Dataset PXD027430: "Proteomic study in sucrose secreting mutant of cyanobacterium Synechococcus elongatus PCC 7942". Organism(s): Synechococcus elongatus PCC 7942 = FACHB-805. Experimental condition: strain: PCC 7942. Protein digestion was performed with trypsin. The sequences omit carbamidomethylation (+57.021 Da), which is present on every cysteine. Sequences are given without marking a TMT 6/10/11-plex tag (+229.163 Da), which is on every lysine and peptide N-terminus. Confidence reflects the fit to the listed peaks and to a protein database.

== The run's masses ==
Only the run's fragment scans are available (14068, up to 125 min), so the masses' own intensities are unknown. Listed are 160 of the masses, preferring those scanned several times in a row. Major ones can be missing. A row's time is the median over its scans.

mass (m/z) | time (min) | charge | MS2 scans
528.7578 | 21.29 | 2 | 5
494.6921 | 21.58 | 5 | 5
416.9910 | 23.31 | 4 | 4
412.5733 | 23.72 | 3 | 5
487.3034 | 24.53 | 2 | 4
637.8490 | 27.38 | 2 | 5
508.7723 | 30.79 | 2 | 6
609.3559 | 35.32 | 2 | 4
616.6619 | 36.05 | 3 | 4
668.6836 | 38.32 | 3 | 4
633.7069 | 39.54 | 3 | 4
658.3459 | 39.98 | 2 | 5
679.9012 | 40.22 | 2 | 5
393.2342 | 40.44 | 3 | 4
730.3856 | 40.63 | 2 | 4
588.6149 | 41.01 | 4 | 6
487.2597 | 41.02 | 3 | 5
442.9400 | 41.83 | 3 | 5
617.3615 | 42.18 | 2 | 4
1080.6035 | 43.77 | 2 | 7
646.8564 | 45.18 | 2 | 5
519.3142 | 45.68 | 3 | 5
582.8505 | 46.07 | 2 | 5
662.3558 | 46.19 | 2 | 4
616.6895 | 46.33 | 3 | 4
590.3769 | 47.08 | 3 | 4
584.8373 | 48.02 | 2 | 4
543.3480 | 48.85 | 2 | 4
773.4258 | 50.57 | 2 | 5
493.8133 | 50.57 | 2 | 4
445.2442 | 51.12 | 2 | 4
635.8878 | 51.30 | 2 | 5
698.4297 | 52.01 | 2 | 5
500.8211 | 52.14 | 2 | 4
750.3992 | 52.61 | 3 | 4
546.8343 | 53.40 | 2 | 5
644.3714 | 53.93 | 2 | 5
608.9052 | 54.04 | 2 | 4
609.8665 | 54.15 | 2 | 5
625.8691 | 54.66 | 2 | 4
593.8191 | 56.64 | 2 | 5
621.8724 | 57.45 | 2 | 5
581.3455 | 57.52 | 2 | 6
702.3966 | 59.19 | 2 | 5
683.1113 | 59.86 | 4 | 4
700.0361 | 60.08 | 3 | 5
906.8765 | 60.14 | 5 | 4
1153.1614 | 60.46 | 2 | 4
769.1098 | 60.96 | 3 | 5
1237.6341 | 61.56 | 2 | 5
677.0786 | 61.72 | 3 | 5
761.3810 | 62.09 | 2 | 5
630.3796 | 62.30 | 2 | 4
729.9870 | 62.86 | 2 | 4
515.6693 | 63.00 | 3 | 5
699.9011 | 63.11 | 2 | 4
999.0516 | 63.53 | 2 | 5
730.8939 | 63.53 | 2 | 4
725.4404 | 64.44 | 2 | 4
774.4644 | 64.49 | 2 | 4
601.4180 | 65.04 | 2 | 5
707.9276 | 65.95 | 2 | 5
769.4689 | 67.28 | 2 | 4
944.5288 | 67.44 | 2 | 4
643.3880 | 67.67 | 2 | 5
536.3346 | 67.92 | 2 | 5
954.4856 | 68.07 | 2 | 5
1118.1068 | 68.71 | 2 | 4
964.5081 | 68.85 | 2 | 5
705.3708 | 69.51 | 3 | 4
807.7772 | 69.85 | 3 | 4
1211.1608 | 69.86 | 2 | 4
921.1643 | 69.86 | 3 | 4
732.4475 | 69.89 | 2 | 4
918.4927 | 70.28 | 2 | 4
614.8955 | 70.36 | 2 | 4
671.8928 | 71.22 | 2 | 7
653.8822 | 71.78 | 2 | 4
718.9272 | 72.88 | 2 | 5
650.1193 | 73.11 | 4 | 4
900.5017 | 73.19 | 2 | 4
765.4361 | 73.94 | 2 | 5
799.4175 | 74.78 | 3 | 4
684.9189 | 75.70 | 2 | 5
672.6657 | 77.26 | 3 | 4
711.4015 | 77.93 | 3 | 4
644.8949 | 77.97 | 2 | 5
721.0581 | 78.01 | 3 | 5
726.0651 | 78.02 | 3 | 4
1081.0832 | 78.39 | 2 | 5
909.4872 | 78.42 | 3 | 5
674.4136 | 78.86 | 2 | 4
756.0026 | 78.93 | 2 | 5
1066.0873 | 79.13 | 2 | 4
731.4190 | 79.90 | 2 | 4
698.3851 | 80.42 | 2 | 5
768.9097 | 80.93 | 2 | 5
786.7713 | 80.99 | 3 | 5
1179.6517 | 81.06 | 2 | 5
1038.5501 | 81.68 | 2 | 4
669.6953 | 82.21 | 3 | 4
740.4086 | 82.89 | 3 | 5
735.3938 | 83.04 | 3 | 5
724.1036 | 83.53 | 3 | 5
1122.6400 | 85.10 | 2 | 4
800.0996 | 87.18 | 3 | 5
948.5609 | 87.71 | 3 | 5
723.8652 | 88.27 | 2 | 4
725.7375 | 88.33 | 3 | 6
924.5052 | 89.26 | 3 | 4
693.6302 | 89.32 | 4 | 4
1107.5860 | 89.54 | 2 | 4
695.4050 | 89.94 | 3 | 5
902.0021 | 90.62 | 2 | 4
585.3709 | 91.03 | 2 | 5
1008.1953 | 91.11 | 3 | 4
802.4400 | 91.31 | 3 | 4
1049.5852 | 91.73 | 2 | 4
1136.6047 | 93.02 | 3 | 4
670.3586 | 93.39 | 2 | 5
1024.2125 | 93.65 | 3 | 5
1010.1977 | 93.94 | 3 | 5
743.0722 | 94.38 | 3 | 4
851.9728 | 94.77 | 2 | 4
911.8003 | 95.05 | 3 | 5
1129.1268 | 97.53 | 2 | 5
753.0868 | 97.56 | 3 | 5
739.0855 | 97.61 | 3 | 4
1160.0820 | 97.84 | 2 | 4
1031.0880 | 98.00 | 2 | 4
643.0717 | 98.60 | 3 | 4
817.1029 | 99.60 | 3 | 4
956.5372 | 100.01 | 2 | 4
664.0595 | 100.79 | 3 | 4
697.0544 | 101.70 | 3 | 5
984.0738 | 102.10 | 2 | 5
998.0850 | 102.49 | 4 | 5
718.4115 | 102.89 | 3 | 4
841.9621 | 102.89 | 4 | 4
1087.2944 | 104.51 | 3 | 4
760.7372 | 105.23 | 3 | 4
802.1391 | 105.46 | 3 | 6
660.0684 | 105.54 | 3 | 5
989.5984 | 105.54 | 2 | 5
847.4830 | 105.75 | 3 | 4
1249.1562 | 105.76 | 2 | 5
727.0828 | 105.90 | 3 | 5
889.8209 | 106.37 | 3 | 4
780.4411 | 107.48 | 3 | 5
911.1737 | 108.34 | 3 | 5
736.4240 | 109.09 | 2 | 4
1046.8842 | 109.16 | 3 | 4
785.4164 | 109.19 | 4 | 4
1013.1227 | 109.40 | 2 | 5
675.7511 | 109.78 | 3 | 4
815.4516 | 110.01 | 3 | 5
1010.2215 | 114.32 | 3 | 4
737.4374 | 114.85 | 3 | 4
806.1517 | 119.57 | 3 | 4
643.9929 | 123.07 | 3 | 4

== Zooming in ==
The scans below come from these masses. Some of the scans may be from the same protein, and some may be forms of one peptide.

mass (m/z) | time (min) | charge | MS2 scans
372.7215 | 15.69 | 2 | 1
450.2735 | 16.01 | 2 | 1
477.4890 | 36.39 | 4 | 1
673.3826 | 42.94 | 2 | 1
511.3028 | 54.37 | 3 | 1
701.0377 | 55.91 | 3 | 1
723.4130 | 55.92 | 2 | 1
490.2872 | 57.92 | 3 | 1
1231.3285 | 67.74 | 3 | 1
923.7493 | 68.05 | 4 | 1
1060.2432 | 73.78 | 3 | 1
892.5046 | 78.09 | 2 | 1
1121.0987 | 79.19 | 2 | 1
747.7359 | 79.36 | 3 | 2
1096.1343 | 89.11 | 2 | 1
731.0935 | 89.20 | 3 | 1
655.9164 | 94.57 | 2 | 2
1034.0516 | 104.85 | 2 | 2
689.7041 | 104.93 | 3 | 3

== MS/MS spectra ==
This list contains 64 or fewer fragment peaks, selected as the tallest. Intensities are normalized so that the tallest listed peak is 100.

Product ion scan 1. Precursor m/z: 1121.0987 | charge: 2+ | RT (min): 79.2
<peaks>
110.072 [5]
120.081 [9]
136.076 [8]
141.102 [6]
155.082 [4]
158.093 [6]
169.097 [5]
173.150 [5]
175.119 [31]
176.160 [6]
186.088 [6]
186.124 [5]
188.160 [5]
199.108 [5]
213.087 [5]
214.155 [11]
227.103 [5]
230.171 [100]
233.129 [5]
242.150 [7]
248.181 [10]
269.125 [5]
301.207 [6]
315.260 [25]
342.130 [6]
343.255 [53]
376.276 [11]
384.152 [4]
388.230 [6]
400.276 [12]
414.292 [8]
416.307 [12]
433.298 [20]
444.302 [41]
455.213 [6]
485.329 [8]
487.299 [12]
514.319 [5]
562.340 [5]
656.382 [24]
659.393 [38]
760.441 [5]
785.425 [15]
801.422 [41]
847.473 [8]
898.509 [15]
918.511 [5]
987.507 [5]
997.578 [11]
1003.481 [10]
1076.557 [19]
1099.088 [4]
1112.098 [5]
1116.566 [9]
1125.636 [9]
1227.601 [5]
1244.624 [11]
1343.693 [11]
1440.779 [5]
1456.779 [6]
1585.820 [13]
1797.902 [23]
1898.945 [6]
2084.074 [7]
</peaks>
Fragment annotation: 175.119: y1 | 388.230: y4 | 487.299: y5 | 801.422: y8 | 1003.481: y10 | 1116.566: y11 | 1244.624: y12 | 1343.693: y13 | 1456.779: y14 | 1585.820: y15 | 1797.902: y17 | 1898.945: y18 | 343.255: b1 | 444.302: b2 | 656.382: b4 | 785.425: b5 | 898.509: b6 | 997.578: b7 | 1125.636: b8 | 1440.779: b11 | 158.093: y1-NH3 | 1227.601: y12-NH3 | 315.260: a1 | 416.307: a2 | 1112.098: precursor-H2O^2 | 186.088: AN internal | 199.108: TP internal | 213.087: PD internal | 214.155: QL-CO internal | 242.150: QL internal | 342.130: PDE internal | 455.213: PDEL internal | 230.171: cleaved tag
First choice: LTPDELVQLSDANEVAAAR (confident)
Protein: Glutamate--cysteine ligase, putative (Synpcc7942_2253, Q31KY6)

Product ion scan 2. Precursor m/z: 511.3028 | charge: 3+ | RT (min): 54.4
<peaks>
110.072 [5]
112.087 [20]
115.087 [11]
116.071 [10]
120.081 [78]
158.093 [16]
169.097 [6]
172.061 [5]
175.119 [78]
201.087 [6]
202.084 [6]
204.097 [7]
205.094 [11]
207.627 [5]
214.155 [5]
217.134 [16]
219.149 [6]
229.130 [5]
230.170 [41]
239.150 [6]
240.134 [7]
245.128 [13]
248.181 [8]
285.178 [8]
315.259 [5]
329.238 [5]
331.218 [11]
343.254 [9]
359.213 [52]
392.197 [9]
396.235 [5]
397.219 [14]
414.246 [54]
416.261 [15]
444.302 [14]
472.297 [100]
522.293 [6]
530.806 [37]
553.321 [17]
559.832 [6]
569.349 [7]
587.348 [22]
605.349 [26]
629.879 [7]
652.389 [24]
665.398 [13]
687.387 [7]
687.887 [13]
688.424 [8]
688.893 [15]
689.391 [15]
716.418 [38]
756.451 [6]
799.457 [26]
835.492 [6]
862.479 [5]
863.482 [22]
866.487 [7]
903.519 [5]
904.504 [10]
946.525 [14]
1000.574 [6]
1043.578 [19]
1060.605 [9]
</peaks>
Fragment annotation: 175.119: y1 | 414.246: y4 | 207.627: y4^2 | 1060.605: y9 | 530.806: y9^2 | 587.348: y10^2 | 359.213: b1 | 472.297: b2 | 569.349: b3 | 716.418: b4 | 863.482: b5 | 559.832: b7^2 | 158.093: y1-NH3 | 229.130: y2-NH3 | 396.235: y4-H2O | 397.219: y4-NH3 | 553.321: y5-NH3 | 652.389: y6-NH3 | 799.457: y7-NH3 | 946.525: y8-NH3 | 1043.578: y9-NH3 | 522.293: y9-NH3^2 | 331.218: a1 | 444.302: a2 | 688.424: a4 | 835.492: a5 | 169.097: PA internal | 217.134: PF-CO internal | 240.134: PAA internal | 245.128: PF internal | 392.197: PFF internal | 112.087: immonium R-NH3 | 120.081: immonium F | 230.170: cleaved tag
First choice: EIPFFVRPAAR (confident)
Protein: Light-independent protochlorophyllide reductase subunit B-like C-terminal domain-containing protein (Synpcc7942_0218, Q31RR9)

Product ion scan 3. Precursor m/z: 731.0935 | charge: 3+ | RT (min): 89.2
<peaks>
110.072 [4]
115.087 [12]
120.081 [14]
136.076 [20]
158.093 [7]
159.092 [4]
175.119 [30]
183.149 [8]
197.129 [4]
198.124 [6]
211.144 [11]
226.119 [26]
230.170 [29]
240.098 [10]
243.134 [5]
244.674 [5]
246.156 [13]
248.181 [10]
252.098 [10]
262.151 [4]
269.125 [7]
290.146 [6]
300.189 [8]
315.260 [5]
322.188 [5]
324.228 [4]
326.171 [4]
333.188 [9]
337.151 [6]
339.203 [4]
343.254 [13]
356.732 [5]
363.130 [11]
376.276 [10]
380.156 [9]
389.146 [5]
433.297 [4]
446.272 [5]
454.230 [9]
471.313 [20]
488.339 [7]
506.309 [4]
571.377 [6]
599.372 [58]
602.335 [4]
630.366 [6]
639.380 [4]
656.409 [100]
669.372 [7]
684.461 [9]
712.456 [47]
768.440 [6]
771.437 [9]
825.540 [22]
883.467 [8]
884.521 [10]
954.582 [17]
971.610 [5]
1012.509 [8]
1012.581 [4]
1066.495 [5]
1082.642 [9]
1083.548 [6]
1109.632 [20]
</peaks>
Fragment annotation: 175.119: y1 | 262.151: y2 | 333.188: y3 | 446.272: y4 | 656.409: y6 | 771.437: y7 | 884.521: y8 | 1012.581: y9 | 1109.632: y10 | 343.254: b1 | 471.313: b2 | 599.372: b3 | 712.456: b4 | 825.540: b5 | 954.582: b6 | 1082.642: b7 | 158.093: y1-NH3 | 639.380: y6-NH3 | 315.260: a1 | 571.377: a3 | 684.461: a4 | 183.149: PL-CO internal | 198.124: QP-CO internal | 211.144: PL internal | 226.119: QP internal | 243.134: LE internal | 324.228: PLI internal | 326.171: LDP internal | 339.203: PQL internal | 454.230: PQLD internal | 230.170: cleaved tag
First choice: LQQLLEQPQLDPLIASR (confident)
Protein: Glutamate--cysteine ligase, putative (Synpcc7942_2253, Q31KY6)

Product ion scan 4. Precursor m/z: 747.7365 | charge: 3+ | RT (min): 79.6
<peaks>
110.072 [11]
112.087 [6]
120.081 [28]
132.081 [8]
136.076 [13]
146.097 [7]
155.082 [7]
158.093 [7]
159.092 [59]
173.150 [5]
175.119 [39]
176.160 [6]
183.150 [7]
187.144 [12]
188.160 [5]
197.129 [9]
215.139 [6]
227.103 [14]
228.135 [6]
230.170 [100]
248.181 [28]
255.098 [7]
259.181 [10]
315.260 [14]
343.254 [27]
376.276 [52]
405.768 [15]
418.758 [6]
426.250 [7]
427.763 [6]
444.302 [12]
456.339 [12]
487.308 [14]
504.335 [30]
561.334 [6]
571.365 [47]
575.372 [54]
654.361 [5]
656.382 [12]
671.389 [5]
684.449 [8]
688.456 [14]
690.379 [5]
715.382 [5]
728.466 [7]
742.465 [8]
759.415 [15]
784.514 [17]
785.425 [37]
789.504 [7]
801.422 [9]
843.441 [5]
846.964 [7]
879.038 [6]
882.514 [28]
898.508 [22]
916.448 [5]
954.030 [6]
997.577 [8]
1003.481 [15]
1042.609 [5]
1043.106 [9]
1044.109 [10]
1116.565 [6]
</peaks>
The same neutral mass as scan 1, in a different charge state and at about the same time. Recurring here: that scan's b4, b5, b6, b7, y1, y8, y10 and y11.
Fragment annotation: 175.119: y1 | 801.422: y8 | 916.448: y9 | 1003.481: y10 | 1116.565: y11 | 343.254: b1 | 444.302: b2 | 656.382: b4 | 785.425: b5 | 898.508: b6 | 997.577: b7 | 158.093: y1-NH3 | 315.260: a1 | 112.087: immonium R-NH3 | 230.170: cleaved tag
First choice: LTPDELVQLSDANEVAAAR (confident)
Protein: Glutamate--cysteine ligase, putative (Synpcc7942_2253, Q31KY6)

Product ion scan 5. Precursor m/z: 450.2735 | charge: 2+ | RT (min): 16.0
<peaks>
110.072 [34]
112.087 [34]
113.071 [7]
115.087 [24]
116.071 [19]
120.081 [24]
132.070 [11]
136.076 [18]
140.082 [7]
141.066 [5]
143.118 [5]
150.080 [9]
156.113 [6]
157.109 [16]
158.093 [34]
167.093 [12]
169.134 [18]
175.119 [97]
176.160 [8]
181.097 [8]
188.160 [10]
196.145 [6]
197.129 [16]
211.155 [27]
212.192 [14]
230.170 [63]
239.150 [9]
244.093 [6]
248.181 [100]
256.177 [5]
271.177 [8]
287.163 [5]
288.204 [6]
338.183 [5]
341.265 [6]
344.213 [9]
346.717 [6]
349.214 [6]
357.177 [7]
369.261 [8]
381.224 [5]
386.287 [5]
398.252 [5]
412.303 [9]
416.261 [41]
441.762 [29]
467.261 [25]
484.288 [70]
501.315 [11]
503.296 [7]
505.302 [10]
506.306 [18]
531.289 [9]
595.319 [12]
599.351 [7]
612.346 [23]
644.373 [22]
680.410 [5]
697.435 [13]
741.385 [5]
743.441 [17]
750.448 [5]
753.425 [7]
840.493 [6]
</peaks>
Fragment annotation: no assignments
First choice: not identified

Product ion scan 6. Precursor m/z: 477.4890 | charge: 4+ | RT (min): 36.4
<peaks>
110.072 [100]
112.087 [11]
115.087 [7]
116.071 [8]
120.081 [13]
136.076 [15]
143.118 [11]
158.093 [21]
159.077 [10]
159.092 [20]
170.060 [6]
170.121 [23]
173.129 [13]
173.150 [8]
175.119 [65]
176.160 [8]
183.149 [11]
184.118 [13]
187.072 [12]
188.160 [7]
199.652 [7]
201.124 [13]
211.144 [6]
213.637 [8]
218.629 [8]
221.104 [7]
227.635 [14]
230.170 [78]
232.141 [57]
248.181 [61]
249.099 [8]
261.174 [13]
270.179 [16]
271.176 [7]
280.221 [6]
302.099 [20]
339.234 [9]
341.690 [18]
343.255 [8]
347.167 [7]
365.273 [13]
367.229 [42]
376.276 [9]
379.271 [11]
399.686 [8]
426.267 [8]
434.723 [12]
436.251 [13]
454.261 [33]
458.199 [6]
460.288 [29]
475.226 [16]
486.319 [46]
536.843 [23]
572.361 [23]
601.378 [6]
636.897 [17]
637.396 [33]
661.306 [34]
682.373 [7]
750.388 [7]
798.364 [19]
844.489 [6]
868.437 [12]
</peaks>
Fragment annotation: 175.119: y1 | 232.141: y2 | 347.167: y3 | 475.226: y4 | 661.306: y5 | 798.364: y6 | 399.686: y6^2 | 367.229: b1 | 184.118: b1^2 | 454.261: b2 | 227.635: b2^2 | 682.373: b4 | 341.690: b4^2 | 868.437: b6 | 434.723: b6^2 | 158.093: y1-NH3 | 458.199: y4-NH3 | 436.251: b2-H2O | 218.629: b2-H2O^2 | 339.234: a1 | 426.267: a2 | 159.077: DA-CO internal | 173.129: SL-CO internal | 187.072: DA internal | 201.124: SL internal | 302.099: DAD internal | 110.072: immonium H | 112.087: immonium R-NH3 | 159.092: immonium W | 230.170: cleaved tag
First choice: HSLDADLQHWQDGR (confident)
Protein: Glutamate--cysteine ligase, putative (Synpcc7942_2253, Q31KY6)

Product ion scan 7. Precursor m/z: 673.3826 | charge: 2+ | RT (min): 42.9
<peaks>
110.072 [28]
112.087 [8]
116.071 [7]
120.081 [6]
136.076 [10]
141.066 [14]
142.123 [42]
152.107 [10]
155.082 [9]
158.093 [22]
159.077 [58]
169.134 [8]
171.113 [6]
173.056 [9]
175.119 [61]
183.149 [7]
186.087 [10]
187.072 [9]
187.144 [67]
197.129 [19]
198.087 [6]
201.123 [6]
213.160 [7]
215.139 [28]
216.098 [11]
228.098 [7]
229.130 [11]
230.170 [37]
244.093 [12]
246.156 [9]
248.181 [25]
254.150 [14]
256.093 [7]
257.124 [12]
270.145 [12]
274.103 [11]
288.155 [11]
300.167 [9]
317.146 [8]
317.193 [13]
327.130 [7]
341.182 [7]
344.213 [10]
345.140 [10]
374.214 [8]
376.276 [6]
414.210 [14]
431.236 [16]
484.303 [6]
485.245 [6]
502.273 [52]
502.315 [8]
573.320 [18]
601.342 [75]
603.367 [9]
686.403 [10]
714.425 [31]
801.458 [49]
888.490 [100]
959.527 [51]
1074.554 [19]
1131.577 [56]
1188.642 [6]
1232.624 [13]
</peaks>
Fragment annotation: 175.119: y1 | 246.156: y2 | 374.214: y4 | 344.213: b1 | 158.093: y1-NH3 | 229.130: y2-NH3 | 485.245: y5-H2O | 112.087: immonium R-NH3 | 230.170: cleaved tag
First choice: NLTTLAEAGAR (fairly confident)
Protein: Flavin prenyltransferase UbiX (ubiX, Q31LX9)

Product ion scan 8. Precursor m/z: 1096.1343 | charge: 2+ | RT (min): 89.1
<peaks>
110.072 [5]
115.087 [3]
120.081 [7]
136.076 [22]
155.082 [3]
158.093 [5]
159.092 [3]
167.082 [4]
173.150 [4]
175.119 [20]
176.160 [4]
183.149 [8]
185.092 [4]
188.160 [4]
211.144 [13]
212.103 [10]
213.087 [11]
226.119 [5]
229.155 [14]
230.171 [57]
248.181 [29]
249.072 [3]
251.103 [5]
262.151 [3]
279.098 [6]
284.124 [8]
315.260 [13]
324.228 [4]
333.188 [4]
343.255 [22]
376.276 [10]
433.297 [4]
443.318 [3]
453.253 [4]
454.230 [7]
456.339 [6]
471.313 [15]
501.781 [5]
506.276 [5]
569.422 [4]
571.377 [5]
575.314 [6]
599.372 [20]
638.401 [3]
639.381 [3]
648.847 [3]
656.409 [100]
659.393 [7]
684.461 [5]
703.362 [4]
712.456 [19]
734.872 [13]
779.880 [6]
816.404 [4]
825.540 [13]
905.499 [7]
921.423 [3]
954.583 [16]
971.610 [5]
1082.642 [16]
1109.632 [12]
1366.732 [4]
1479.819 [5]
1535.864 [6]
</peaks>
The same neutral mass as scan 3, in a different charge state and at about the same time. Shared peaks include scan 3's b5, b6, b7, y1, y2, y3, y6 and y10.
Fragment annotation: 175.119: y1 | 262.151: y2 | 333.188: y3 | 656.409: y6 | 1109.632: y10 | 1366.732: y12 | 1479.819: y13 | 343.255: b1 | 471.313: b2 | 599.372: b3 | 712.456: b4 | 825.540: b5 | 954.583: b6 | 1082.642: b7 | 1535.864: b11 | 158.093: y1-NH3 | 638.401: y6-H2O | 639.381: y6-NH3 | 315.260: a1 | 443.318: a2 | 571.377: a3 | 684.461: a4 | 183.149: PL-CO internal | 185.092: DP-CO internal | 211.144: PL internal | 213.087: DP internal | 226.119: QP internal | 324.228: PLI internal | 454.230: PQLD internal | 230.171: cleaved tag
First choice: LQQLLEQPQLDPLIASR (confident)
Protein: Glutamate--cysteine ligase, putative (Synpcc7942_2253, Q31KY6)

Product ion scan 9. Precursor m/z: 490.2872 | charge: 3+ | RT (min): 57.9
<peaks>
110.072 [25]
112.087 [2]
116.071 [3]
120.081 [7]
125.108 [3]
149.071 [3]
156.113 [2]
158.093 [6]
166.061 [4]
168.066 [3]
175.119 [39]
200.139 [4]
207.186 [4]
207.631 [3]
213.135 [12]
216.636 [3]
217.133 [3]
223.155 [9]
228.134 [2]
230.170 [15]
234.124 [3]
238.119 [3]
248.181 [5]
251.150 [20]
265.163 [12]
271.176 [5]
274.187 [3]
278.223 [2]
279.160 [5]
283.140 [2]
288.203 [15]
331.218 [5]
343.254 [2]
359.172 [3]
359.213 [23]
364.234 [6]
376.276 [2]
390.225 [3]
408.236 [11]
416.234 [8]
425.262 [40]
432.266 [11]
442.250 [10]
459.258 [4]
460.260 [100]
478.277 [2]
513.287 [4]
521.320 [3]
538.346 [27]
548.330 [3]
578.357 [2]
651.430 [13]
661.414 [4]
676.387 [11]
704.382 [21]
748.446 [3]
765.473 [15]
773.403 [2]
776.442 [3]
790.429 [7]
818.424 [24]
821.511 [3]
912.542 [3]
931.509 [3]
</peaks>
Fragment annotation: 175.119: y1 | 288.203: y2 | 425.262: y3 | 213.135: y3^2 | 538.346: y4 | 651.430: y5 | 765.473: y6 | 912.542: y7 | 359.213: b1 | 460.260: b2 | 704.382: b4 | 818.424: b5 | 931.509: b6 | 158.093: y1-NH3 | 271.176: y2-NH3 | 408.236: y3-NH3 | 521.320: y4-NH3 | 748.446: y6-NH3 | 442.250: b2-H2O | 331.218: a1 | 432.266: a2 | 676.387: a4 | 790.429: a5 | 200.139: NL-CO internal | 223.155: IH-CO internal | 228.134: NL internal | 251.150: IH internal | 359.172: PFN internal | 364.234: LIH internal | 478.277: NLIH internal | 110.072: immonium H | 112.087: immonium R-NH3 | 120.081: immonium F | 230.170: cleaved tag
First choice: ETPFNLIHLR (confident)
Protein: Flavin prenyltransferase UbiX (ubiX, Q31LX9)

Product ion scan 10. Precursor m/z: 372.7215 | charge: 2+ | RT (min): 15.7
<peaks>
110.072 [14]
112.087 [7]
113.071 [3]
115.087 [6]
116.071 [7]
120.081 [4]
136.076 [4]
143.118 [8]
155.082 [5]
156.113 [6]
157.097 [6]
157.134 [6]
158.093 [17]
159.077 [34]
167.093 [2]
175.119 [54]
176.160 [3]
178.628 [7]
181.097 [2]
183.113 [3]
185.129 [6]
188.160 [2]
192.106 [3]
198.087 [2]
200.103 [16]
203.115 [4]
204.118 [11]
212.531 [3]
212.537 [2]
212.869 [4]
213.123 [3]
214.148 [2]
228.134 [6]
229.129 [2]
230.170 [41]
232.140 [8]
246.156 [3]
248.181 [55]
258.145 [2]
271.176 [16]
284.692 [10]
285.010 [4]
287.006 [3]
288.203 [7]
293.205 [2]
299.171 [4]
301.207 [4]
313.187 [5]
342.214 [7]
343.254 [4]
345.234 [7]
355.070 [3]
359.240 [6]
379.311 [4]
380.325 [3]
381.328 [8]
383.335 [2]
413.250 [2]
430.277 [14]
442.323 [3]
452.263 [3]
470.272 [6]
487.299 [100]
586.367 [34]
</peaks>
Fragment annotation: no assignments
First choice: none found

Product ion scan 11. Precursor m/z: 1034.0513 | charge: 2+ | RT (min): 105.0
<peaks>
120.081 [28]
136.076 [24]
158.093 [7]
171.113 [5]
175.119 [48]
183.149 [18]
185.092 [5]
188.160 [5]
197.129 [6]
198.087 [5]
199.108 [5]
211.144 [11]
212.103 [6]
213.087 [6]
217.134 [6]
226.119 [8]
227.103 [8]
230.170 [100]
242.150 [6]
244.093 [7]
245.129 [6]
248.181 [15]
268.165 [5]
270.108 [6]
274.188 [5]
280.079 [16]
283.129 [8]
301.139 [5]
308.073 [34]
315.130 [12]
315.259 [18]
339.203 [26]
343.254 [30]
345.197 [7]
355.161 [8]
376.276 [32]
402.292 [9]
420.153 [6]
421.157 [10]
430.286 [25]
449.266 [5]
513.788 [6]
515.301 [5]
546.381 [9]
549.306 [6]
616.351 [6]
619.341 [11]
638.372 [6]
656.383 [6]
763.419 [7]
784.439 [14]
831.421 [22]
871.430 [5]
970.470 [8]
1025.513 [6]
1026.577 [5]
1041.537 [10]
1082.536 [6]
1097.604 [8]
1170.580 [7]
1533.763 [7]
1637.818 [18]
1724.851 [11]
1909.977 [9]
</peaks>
Fragment annotation: 175.119: y1 | 871.430: y7 | 1041.537: y9 | 1170.580: y10 | 1637.818: y14 | 1724.851: y15 | 343.254: b1 | 430.286: b2 | 656.383: b4 | 784.439: b5 | 1026.577: b7 | 1097.604: b8 | 158.093: y1-NH3 | 638.372: b4-H2O | 315.259: a1 | 402.292: a2 | 242.150: AVA internal | 355.161: PEQ internal | 120.081: immonium F | 136.076: immonium Y | 230.170: cleaved tag
First choice: LSPEQIEAVATYVFDR (confident)
Protein: Cytochrome c6 (petJ, Q31RP8)

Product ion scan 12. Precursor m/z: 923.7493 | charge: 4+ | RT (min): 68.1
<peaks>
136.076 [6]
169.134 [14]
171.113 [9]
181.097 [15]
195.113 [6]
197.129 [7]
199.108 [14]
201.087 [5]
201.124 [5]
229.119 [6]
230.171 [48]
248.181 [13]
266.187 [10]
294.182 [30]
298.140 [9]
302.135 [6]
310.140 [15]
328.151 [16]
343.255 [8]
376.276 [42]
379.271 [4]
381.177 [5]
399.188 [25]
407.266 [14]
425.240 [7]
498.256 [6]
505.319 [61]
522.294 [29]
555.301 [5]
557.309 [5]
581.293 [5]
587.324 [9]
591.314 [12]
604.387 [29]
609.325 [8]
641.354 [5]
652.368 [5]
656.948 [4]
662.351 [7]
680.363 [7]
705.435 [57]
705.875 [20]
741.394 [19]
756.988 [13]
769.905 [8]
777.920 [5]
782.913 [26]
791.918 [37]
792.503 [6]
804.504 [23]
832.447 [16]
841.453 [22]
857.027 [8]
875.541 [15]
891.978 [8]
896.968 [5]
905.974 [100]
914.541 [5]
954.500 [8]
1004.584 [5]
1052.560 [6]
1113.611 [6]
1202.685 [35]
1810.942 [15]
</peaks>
Fragment annotation: 376.276: y1 | 505.319: y2 | 604.387: y3 | 705.435: y4 | 804.504: y5 | 875.541: y6 | 1004.584: y7 | 1202.685: y9 | 587.324: b3 | 1113.611: b8 | 557.309: b8^2 | 641.354: b10^2 | 705.875: b11^2 | 741.394: b12^2 | 791.918: b13^2 | 841.453: b14^2 | 1810.942: b15 | 905.974: b15^2 | 954.500: b16^2 | 1052.560: b18^2 | 294.182: y3-NH3^2 | 782.913: b13-H2O^2 | 832.447: b14-H2O^2 | 896.968: b15-H2O^2 | 169.134: PV-CO internal | 171.113: AV internal | 181.097: TP-H2O internal | 195.113: PP internal | 197.129: PV internal | 199.108: TP internal | 201.087: AE internal | 201.124: TV internal | 229.119: ID internal | 298.140: PAE internal | 302.135: EAT internal | 310.140: PTE-H2O internal | 328.151: PTE internal | 399.188: TPAE internal | 407.266: PPVL internal | 425.240: PVLD internal | 498.256: PTEAV internal | 522.294: PPVLD internal | 609.325: PPVLDS internal | 230.171: cleaved tag
First choice: EIDRTPATPAEATVEPPVLDSAPTEAVTVEK (confident)
Protein: Sec-independent protein translocase protein TatA (tatA, Q31RR1)

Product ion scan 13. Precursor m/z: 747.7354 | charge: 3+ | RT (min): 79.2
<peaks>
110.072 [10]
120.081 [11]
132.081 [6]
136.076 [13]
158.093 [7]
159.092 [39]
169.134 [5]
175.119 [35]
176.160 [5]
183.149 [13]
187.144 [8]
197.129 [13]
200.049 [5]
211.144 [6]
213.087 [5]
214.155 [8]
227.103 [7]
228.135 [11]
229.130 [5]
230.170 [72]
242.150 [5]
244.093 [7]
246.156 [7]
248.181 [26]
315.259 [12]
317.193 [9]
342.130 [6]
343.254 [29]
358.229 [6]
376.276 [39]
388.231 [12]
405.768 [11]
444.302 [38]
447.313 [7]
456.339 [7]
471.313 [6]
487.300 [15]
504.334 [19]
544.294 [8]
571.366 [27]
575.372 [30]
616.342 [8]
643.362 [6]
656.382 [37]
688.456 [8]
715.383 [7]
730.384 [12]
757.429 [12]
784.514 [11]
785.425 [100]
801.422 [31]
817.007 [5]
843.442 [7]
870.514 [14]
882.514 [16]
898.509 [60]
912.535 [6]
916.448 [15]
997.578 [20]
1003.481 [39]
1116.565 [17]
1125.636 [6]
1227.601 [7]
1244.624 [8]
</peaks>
The same neutral mass as scan 1, in a different charge state and at about the same time. Recurring here: that scan's b8, y1, y4, y5, y8, y10, y11 and y12.
Fragment annotation: 175.119: y1 | 246.156: y2 | 317.193: y3 | 388.231: y4 | 487.300: y5 | 616.342: y6 | 730.384: y7 | 801.422: y8 | 916.448: y9 | 1003.481: y10 | 1116.565: y11 | 1244.624: y12 | 343.254: b1 | 444.302: b2 | 656.382: b4 | 785.425: b5 | 898.509: b6 | 997.578: b7 | 1125.636: b8 | 158.093: y1-NH3 | 229.130: y2-NH3 | 1227.601: y12-NH3 | 315.259: a1 | 757.429: a5 | 870.514: a6 | 213.087: PD internal | 214.155: QL-CO internal | 228.135: VQ internal | 242.150: QL internal | 244.093: NE internal | 342.130: PDE internal | 230.170: cleaved tag
First choice: LTPDELVQLSDANEVAAAR (confident)
Protein: Glutamate--cysteine ligase, putative (Synpcc7942_2253, Q31KY6)

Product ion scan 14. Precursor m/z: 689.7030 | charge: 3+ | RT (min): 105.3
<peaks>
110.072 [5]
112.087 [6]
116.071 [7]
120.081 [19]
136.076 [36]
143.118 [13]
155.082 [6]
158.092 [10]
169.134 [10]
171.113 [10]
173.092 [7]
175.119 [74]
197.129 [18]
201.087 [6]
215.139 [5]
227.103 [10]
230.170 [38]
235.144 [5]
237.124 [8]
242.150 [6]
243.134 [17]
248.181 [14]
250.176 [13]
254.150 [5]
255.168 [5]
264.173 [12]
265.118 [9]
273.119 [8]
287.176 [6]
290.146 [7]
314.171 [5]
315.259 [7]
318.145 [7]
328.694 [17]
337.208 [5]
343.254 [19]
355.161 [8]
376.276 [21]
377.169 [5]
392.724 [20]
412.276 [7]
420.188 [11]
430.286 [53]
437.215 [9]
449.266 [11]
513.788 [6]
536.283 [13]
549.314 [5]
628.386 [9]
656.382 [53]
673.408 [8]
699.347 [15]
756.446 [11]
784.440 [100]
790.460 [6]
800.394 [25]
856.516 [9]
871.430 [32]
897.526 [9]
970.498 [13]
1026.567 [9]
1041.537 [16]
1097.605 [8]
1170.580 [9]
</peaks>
The same neutral mass as scan 11, in a different charge state and at about the same time. Shared peaks include scan 11's b4, b5, b7, b8, y1, y7, y9 and y10.
Fragment annotation: 175.119: y1 | 290.146: y2 | 437.215: y3 | 536.283: y4 | 699.347: y5 | 800.394: y6 | 871.430: y7 | 970.498: y8 | 1041.537: y9 | 1170.580: y10 | 343.254: b1 | 430.286: b2 | 656.382: b4 | 784.440: b5 | 897.526: b6 | 1026.567: b7 | 1097.605: b8 | 158.092: y1-NH3 | 273.119: y2-NH3 | 420.188: y3-NH3 | 412.276: b2-H2O | 315.259: a1 | 628.386: a4 | 756.446: a5 | 143.118: AV-CO internal | 155.082: AT-H2O internal | 171.113: AV internal | 173.092: AT internal | 201.087: EA internal | 215.139: IE-CO internal | 227.103: PE internal | 237.124: TY-CO internal | 242.150: QI internal | 243.134: IE internal | 265.118: TY internal | 314.171: IEA internal | 355.161: PEQ internal | 112.087: immonium R-NH3 | 120.081: immonium F | 136.076: immonium Y | 230.170: cleaved tag
First choice: LSPEQIEAVATYVFDR (confident)
Protein: Cytochrome c6 (petJ, Q31RP8)

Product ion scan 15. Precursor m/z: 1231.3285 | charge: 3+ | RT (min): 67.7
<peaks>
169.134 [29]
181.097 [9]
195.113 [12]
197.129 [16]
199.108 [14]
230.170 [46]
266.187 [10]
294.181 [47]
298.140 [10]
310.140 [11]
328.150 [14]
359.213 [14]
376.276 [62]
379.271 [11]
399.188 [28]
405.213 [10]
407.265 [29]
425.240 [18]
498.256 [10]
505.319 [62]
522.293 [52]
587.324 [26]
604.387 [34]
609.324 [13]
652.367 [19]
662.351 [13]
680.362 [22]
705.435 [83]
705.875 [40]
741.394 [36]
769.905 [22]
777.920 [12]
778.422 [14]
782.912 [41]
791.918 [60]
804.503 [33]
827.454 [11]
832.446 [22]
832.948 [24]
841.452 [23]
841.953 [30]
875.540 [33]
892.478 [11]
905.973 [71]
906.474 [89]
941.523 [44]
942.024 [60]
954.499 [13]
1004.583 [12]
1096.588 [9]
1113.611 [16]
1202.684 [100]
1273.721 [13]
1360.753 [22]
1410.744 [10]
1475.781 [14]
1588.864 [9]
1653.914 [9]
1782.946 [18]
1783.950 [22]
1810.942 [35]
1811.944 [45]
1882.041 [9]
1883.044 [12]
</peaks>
The same neutral mass as scan 12, in a different charge state and at about the same time. Recurring here: scan 12's y1, y2, y3, y4, y5, y6, y7 and y9.
Fragment annotation: 376.276: y1 | 505.319: y2 | 604.387: y3 | 705.435: y4 | 804.503: y5 | 875.540: y6 | 1004.583: y7 | 1202.684: y9 | 1273.721: y10 | 1360.753: y11 | 1475.781: y12 | 1588.864: y13 | 1882.041: y16 | 359.213: b1 | 587.324: b3 | 941.523: b6 | 1113.611: b8 | 1410.744: b11 | 705.875: b11^2 | 741.394: b12^2 | 791.918: b13^2 | 841.452: b14^2 | 1810.942: b15 | 905.973: b15^2 | 954.499: b16^2 | 294.181: y3-NH3^2 | 827.454: b5-NH3 | 1096.588: b8-NH3 | 782.912: b13-H2O^2 | 832.446: b14-H2O^2 | 1782.946: a15 | 169.134: PV-CO internal | 181.097: TP-H2O internal | 195.113: PP internal | 197.129: PV internal | 199.108: TP internal | 298.140: PAE internal | 310.140: PTE-H2O internal | 328.150: PTE internal | 399.188: TPAE internal | 407.265: PPVL internal | 425.240: PVLD internal | 498.256: PTEAV internal | 522.293: PPVLD internal | 609.324: PPVLDS internal | 230.170: cleaved tag | 832.948: b14-H2O^2 isotope | 841.953: b14^2 isotope | 906.474: b15^2 isotope | 1783.950: a15 isotope | 1811.944: b15 isotope | 1883.044: y16 isotope
First choice: EIDRTPATPAEATVEPPVLDSAPTEAVTVEK (confident)
Protein: Sec-independent protein translocase protein TatA (tatA, Q31RR1)

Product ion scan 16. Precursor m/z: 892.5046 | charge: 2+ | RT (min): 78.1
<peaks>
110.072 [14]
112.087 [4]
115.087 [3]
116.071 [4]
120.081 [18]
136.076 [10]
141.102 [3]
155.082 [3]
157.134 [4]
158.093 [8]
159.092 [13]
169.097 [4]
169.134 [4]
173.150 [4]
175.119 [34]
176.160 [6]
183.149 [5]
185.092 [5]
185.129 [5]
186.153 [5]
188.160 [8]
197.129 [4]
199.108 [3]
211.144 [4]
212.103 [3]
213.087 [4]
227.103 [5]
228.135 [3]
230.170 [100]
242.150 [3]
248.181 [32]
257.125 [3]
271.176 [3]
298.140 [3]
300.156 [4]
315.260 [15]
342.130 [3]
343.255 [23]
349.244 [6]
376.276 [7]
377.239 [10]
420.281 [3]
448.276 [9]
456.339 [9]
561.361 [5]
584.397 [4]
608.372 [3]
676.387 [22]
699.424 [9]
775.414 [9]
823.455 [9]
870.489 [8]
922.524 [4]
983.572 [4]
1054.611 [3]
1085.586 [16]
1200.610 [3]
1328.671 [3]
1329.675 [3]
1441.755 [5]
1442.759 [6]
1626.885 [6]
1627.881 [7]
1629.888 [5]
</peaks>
Fragment annotation: 175.119: y1 | 1085.586: y9 | 1200.610: y10 | 1328.671: y11 | 1441.755: y12 | 343.255: b1 | 456.339: b2 | 584.397: b3 | 699.424: b4 | 870.489: b6 | 983.572: b7 | 1054.611: b8 | 158.093: y1-NH3 | 271.176: y2-NH3 | 315.260: a1 | 112.087: immonium R-NH3 | 159.092: immonium W | 230.170: cleaved tag | 1329.675: y11 isotope | 1442.759: y12 isotope
First choice: LLQDGNLAQQWLR (confident)
Protein: Glutamate--cysteine ligase, putative (Synpcc7942_2253, Q31KY6)

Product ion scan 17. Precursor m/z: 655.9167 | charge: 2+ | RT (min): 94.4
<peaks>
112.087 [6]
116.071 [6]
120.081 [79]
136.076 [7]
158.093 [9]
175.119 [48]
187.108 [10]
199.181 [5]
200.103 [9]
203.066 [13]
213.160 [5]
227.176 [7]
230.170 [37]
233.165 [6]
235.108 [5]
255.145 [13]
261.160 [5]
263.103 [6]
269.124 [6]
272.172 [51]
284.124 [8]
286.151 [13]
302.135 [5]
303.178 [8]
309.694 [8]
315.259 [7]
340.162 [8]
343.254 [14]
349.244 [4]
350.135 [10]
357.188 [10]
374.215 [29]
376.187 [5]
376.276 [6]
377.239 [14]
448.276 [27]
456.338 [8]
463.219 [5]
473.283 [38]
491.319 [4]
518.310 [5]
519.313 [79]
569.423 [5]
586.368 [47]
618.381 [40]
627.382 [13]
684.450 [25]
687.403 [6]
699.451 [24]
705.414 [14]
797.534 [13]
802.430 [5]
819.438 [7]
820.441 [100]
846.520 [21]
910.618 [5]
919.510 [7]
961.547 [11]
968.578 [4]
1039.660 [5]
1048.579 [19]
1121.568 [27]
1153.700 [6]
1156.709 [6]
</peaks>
Fragment annotation: 175.119: y1 | 272.172: y2 | 627.382: y5 | 968.578: y8 | 343.254: b1 | 456.338: b2 | 569.423: b3 | 684.450: b4 | 797.534: b5 | 910.618: b6 | 1039.660: b7 | 158.093: y1-NH3 | 255.145: y2-NH3 | 315.259: a1 | 112.087: immonium R-NH3 | 230.170: cleaved tag
First choice: LLLDLLEPR (confident)
Protein: Glutamate--cysteine ligase, putative (Synpcc7942_2253, Q31KY6)
Probable co-eluting peptide: FAAVSDVSDFLLVAQR (3+), giving 303.178: y2 | 374.215: y3 | 448.276: b2 | 473.283: y4 | 519.313: b3 | 586.368: y5 | 618.381: b4 | 699.451: y6 | 705.414: b5 | 820.441: b6 | 846.520: y7 | 919.510: b7 | 961.547: y8 | 1048.579: y9 | 1121.568: b9

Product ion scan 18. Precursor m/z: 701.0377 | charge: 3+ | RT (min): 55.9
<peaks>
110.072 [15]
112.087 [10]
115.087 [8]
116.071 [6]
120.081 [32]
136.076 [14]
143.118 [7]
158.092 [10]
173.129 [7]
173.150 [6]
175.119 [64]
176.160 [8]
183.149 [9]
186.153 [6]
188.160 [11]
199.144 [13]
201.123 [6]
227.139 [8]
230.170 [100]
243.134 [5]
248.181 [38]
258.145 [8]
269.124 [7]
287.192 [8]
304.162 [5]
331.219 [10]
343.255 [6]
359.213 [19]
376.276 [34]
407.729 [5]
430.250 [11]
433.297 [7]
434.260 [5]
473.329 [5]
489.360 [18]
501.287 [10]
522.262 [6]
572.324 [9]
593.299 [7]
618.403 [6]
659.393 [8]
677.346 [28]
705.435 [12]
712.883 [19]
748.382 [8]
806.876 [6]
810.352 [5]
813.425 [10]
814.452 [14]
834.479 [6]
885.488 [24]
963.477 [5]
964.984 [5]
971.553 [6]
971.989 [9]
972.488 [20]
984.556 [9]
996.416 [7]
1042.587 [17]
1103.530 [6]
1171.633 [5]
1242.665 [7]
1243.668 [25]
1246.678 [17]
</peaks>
Fragment annotation: 376.276: y1 | 489.360: y2 | 618.403: y3 | 705.435: y4 | 834.479: y5 | 712.883: y10^2 | 287.192: b1 | 434.260: b2 | 677.346: b4 | 748.382: b5 | 806.876: b12^2 | 1103.530: b8-NH3 | 112.087: immonium R-NH3 | 120.081: immonium F | 230.170: cleaved tag
First choice: GFQDASREFESEIK (confident)
Protein: Sec-independent protein translocase protein TatA (tatA, Q31RR1)
Probable co-eluting peptide: EAAAELAVLER (2+), giving 175.119: y1 | 304.162: y2 | 430.250: b2 | 501.287: b3 | 572.324: b4 | 814.452: b6 | 885.488: b7 | 971.553: y9 | 984.556: b8 | 1042.587: y10

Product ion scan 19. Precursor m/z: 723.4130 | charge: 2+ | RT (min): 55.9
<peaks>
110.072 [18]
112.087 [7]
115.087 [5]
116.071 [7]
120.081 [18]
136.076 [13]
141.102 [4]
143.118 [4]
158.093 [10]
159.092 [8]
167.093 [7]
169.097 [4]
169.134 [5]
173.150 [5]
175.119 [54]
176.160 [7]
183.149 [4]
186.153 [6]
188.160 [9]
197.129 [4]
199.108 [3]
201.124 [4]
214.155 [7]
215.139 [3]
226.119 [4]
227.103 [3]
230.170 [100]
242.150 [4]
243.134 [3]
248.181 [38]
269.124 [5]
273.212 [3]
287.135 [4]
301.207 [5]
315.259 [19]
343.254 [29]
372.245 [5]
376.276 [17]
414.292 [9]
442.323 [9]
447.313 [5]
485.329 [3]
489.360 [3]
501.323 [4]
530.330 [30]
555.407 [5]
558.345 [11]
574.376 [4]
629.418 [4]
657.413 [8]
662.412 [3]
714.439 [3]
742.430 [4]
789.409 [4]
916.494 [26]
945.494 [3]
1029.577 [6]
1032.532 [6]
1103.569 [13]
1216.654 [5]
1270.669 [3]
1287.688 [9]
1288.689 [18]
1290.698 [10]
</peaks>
Fragment annotation: 175.119: y1 | 530.330: y4 | 789.409: y7 | 945.494: y9 | 1032.532: y10 | 1103.569: y11 | 343.254: b1 | 414.292: b2 | 501.323: b3 | 558.345: b4 | 657.413: b5 | 714.439: b6 | 916.494: b8 | 1029.577: b9 | 158.093: y1-NH3 | 287.135: y2-NH3 | 315.259: a1 | 629.418: a5 | 112.087: immonium R-NH3 | 230.170: cleaved tag
First choice: LASGVGSDLLER (confident)
Protein: Flavin prenyltransferase UbiX (ubiX, Q31LX9)

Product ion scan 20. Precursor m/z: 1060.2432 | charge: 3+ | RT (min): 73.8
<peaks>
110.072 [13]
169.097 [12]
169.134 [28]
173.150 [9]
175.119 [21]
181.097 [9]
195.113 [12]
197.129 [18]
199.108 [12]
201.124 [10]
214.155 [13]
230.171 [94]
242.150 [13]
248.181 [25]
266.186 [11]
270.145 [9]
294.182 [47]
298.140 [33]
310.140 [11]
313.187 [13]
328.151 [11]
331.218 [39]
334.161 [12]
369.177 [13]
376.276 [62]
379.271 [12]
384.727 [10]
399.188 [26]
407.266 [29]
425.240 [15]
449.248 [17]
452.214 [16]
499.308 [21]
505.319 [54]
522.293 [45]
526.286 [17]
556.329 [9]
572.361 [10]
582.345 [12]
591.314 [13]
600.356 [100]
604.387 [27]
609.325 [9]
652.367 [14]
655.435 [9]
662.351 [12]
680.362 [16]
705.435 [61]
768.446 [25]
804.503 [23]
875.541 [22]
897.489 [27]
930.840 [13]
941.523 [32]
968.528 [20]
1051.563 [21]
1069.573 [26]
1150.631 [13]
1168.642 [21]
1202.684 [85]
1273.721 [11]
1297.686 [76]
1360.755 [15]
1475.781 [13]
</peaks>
Relative to scan 15, the neutral mass is about 513.26 Da lighter. Shared peaks include that scan's y3, y4, y5, y6, y9, y10, y11 and y12. Shifted by that mass: scan 15's b8 to 600.356 (b4 here), b11 to 897.489 (b7 here), b15 to 1297.686 (b11 here).
Fragment annotation: 376.276: y1 | 505.319: y2 | 604.387: y3 | 705.435: y4 | 804.503: y5 | 875.541: y6 | 1202.684: y9 | 1273.721: y10 | 1360.755: y11 | 1475.781: y12 | 941.523: y16^2 | 331.218: b1 | 499.308: b3 | 600.356: b4 | 768.446: b6 | 897.489: b7 | 968.528: b8 | 1069.573: b9 | 1168.642: b10 | 1297.686: b11 | 294.182: y3-NH3^2 | 582.345: b4-H2O | 1051.563: b9-H2O | 1150.631: b10-H2O | 572.361: a4 | 169.097: PA internal | 169.134: PV-CO internal | 181.097: TP-H2O internal | 195.113: PP internal | 197.129: PV internal | 199.108: TP internal | 201.124: TV internal | 270.145: PAT internal | 298.140: PAE internal | 310.140: PTE-H2O internal | 328.151: PTE internal | 369.177: PAEA internal | 399.188: TPAE internal | 407.266: PPVL internal | 425.240: PVLD internal | 522.293: PPVLD internal | 609.325: PPVLDS internal | 230.171: cleaved tag
First choice: TPATPAEATVEPPVLDSAPTEAVTVEK (confident)
Protein: Sec-independent protein translocase protein TatA (tatA, Q31RR1)

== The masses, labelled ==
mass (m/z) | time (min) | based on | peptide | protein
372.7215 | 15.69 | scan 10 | unknown | -
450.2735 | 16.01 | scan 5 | unknown | -
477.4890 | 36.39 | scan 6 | HSLDADLQHWQDGR | Glutamate--cysteine ligase, putative (Q31KY6)
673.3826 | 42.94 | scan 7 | NLTTLAEAGAR | ubiX
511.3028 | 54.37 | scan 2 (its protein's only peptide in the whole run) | EIPFFVRPAAR | Light-independent protochlorophyllide reductase subunit B-like C-terminal domain-containing protein (Q31RR9) (rests on one peptide)
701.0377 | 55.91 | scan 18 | GFQDASREFESEIK | tatA
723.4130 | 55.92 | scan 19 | LASGVGSDLLER | ubiX
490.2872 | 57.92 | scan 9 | ETPFNLIHLR | ubiX
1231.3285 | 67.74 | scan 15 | EIDRTPATPAEATVEPPVLDSAPTEAVTVEK | tatA
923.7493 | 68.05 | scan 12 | EIDRTPATPAEATVEPPVLDSAPTEAVTVEK | tatA
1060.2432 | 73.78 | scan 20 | TPATPAEATVEPPVLDSAPTEAVTVEK | tatA
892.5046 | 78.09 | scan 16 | LLQDGNLAQQWLR | Glutamate--cysteine ligase, putative (Q31KY6)
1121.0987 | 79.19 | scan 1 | LTPDELVQLSDANEVAAAR | Glutamate--cysteine ligase, putative (Q31KY6)
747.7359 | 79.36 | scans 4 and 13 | LTPDELVQLSDANEVAAAR | Glutamate--cysteine ligase, putative (Q31KY6)
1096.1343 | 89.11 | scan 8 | LQQLLEQPQLDPLIASR | Glutamate--cysteine ligase, putative (Q31KY6)
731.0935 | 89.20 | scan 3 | LQQLLEQPQLDPLIASR | Glutamate--cysteine ligase, putative (Q31KY6)
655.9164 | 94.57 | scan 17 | LLLDLLEPR | Glutamate--cysteine ligase, putative (Q31KY6)
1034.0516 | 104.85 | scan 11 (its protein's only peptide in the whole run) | LSPEQIEAVATYVFDR | petJ (rests on one peptide)
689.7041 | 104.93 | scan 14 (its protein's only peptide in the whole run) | LSPEQIEAVATYVFDR | petJ (rests on one peptide)

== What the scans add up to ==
- Scans 1, 3, 4, 6, 8, 13, 16 and 17: 5 peptides of Glutamate--cysteine ligase, putative (Synpcc7942_2253, Q31KY6). These scans cover residues 62-70, 254-303 and 337-349 of its 384 residues.
- Scans 7, 9 and 19: 3 peptides of Flavin prenyltransferase UbiX (ubiX, Q31LX9). These scans cover residues 114-125 and 143-163 of its 212 residues.
- Scans 12, 15, 18 and 20: 3 peptides of Sec-independent protein translocase protein TatA (tatA, Q31RR1). These scans cover residues 40-53 and 55-85 of its 91 residues.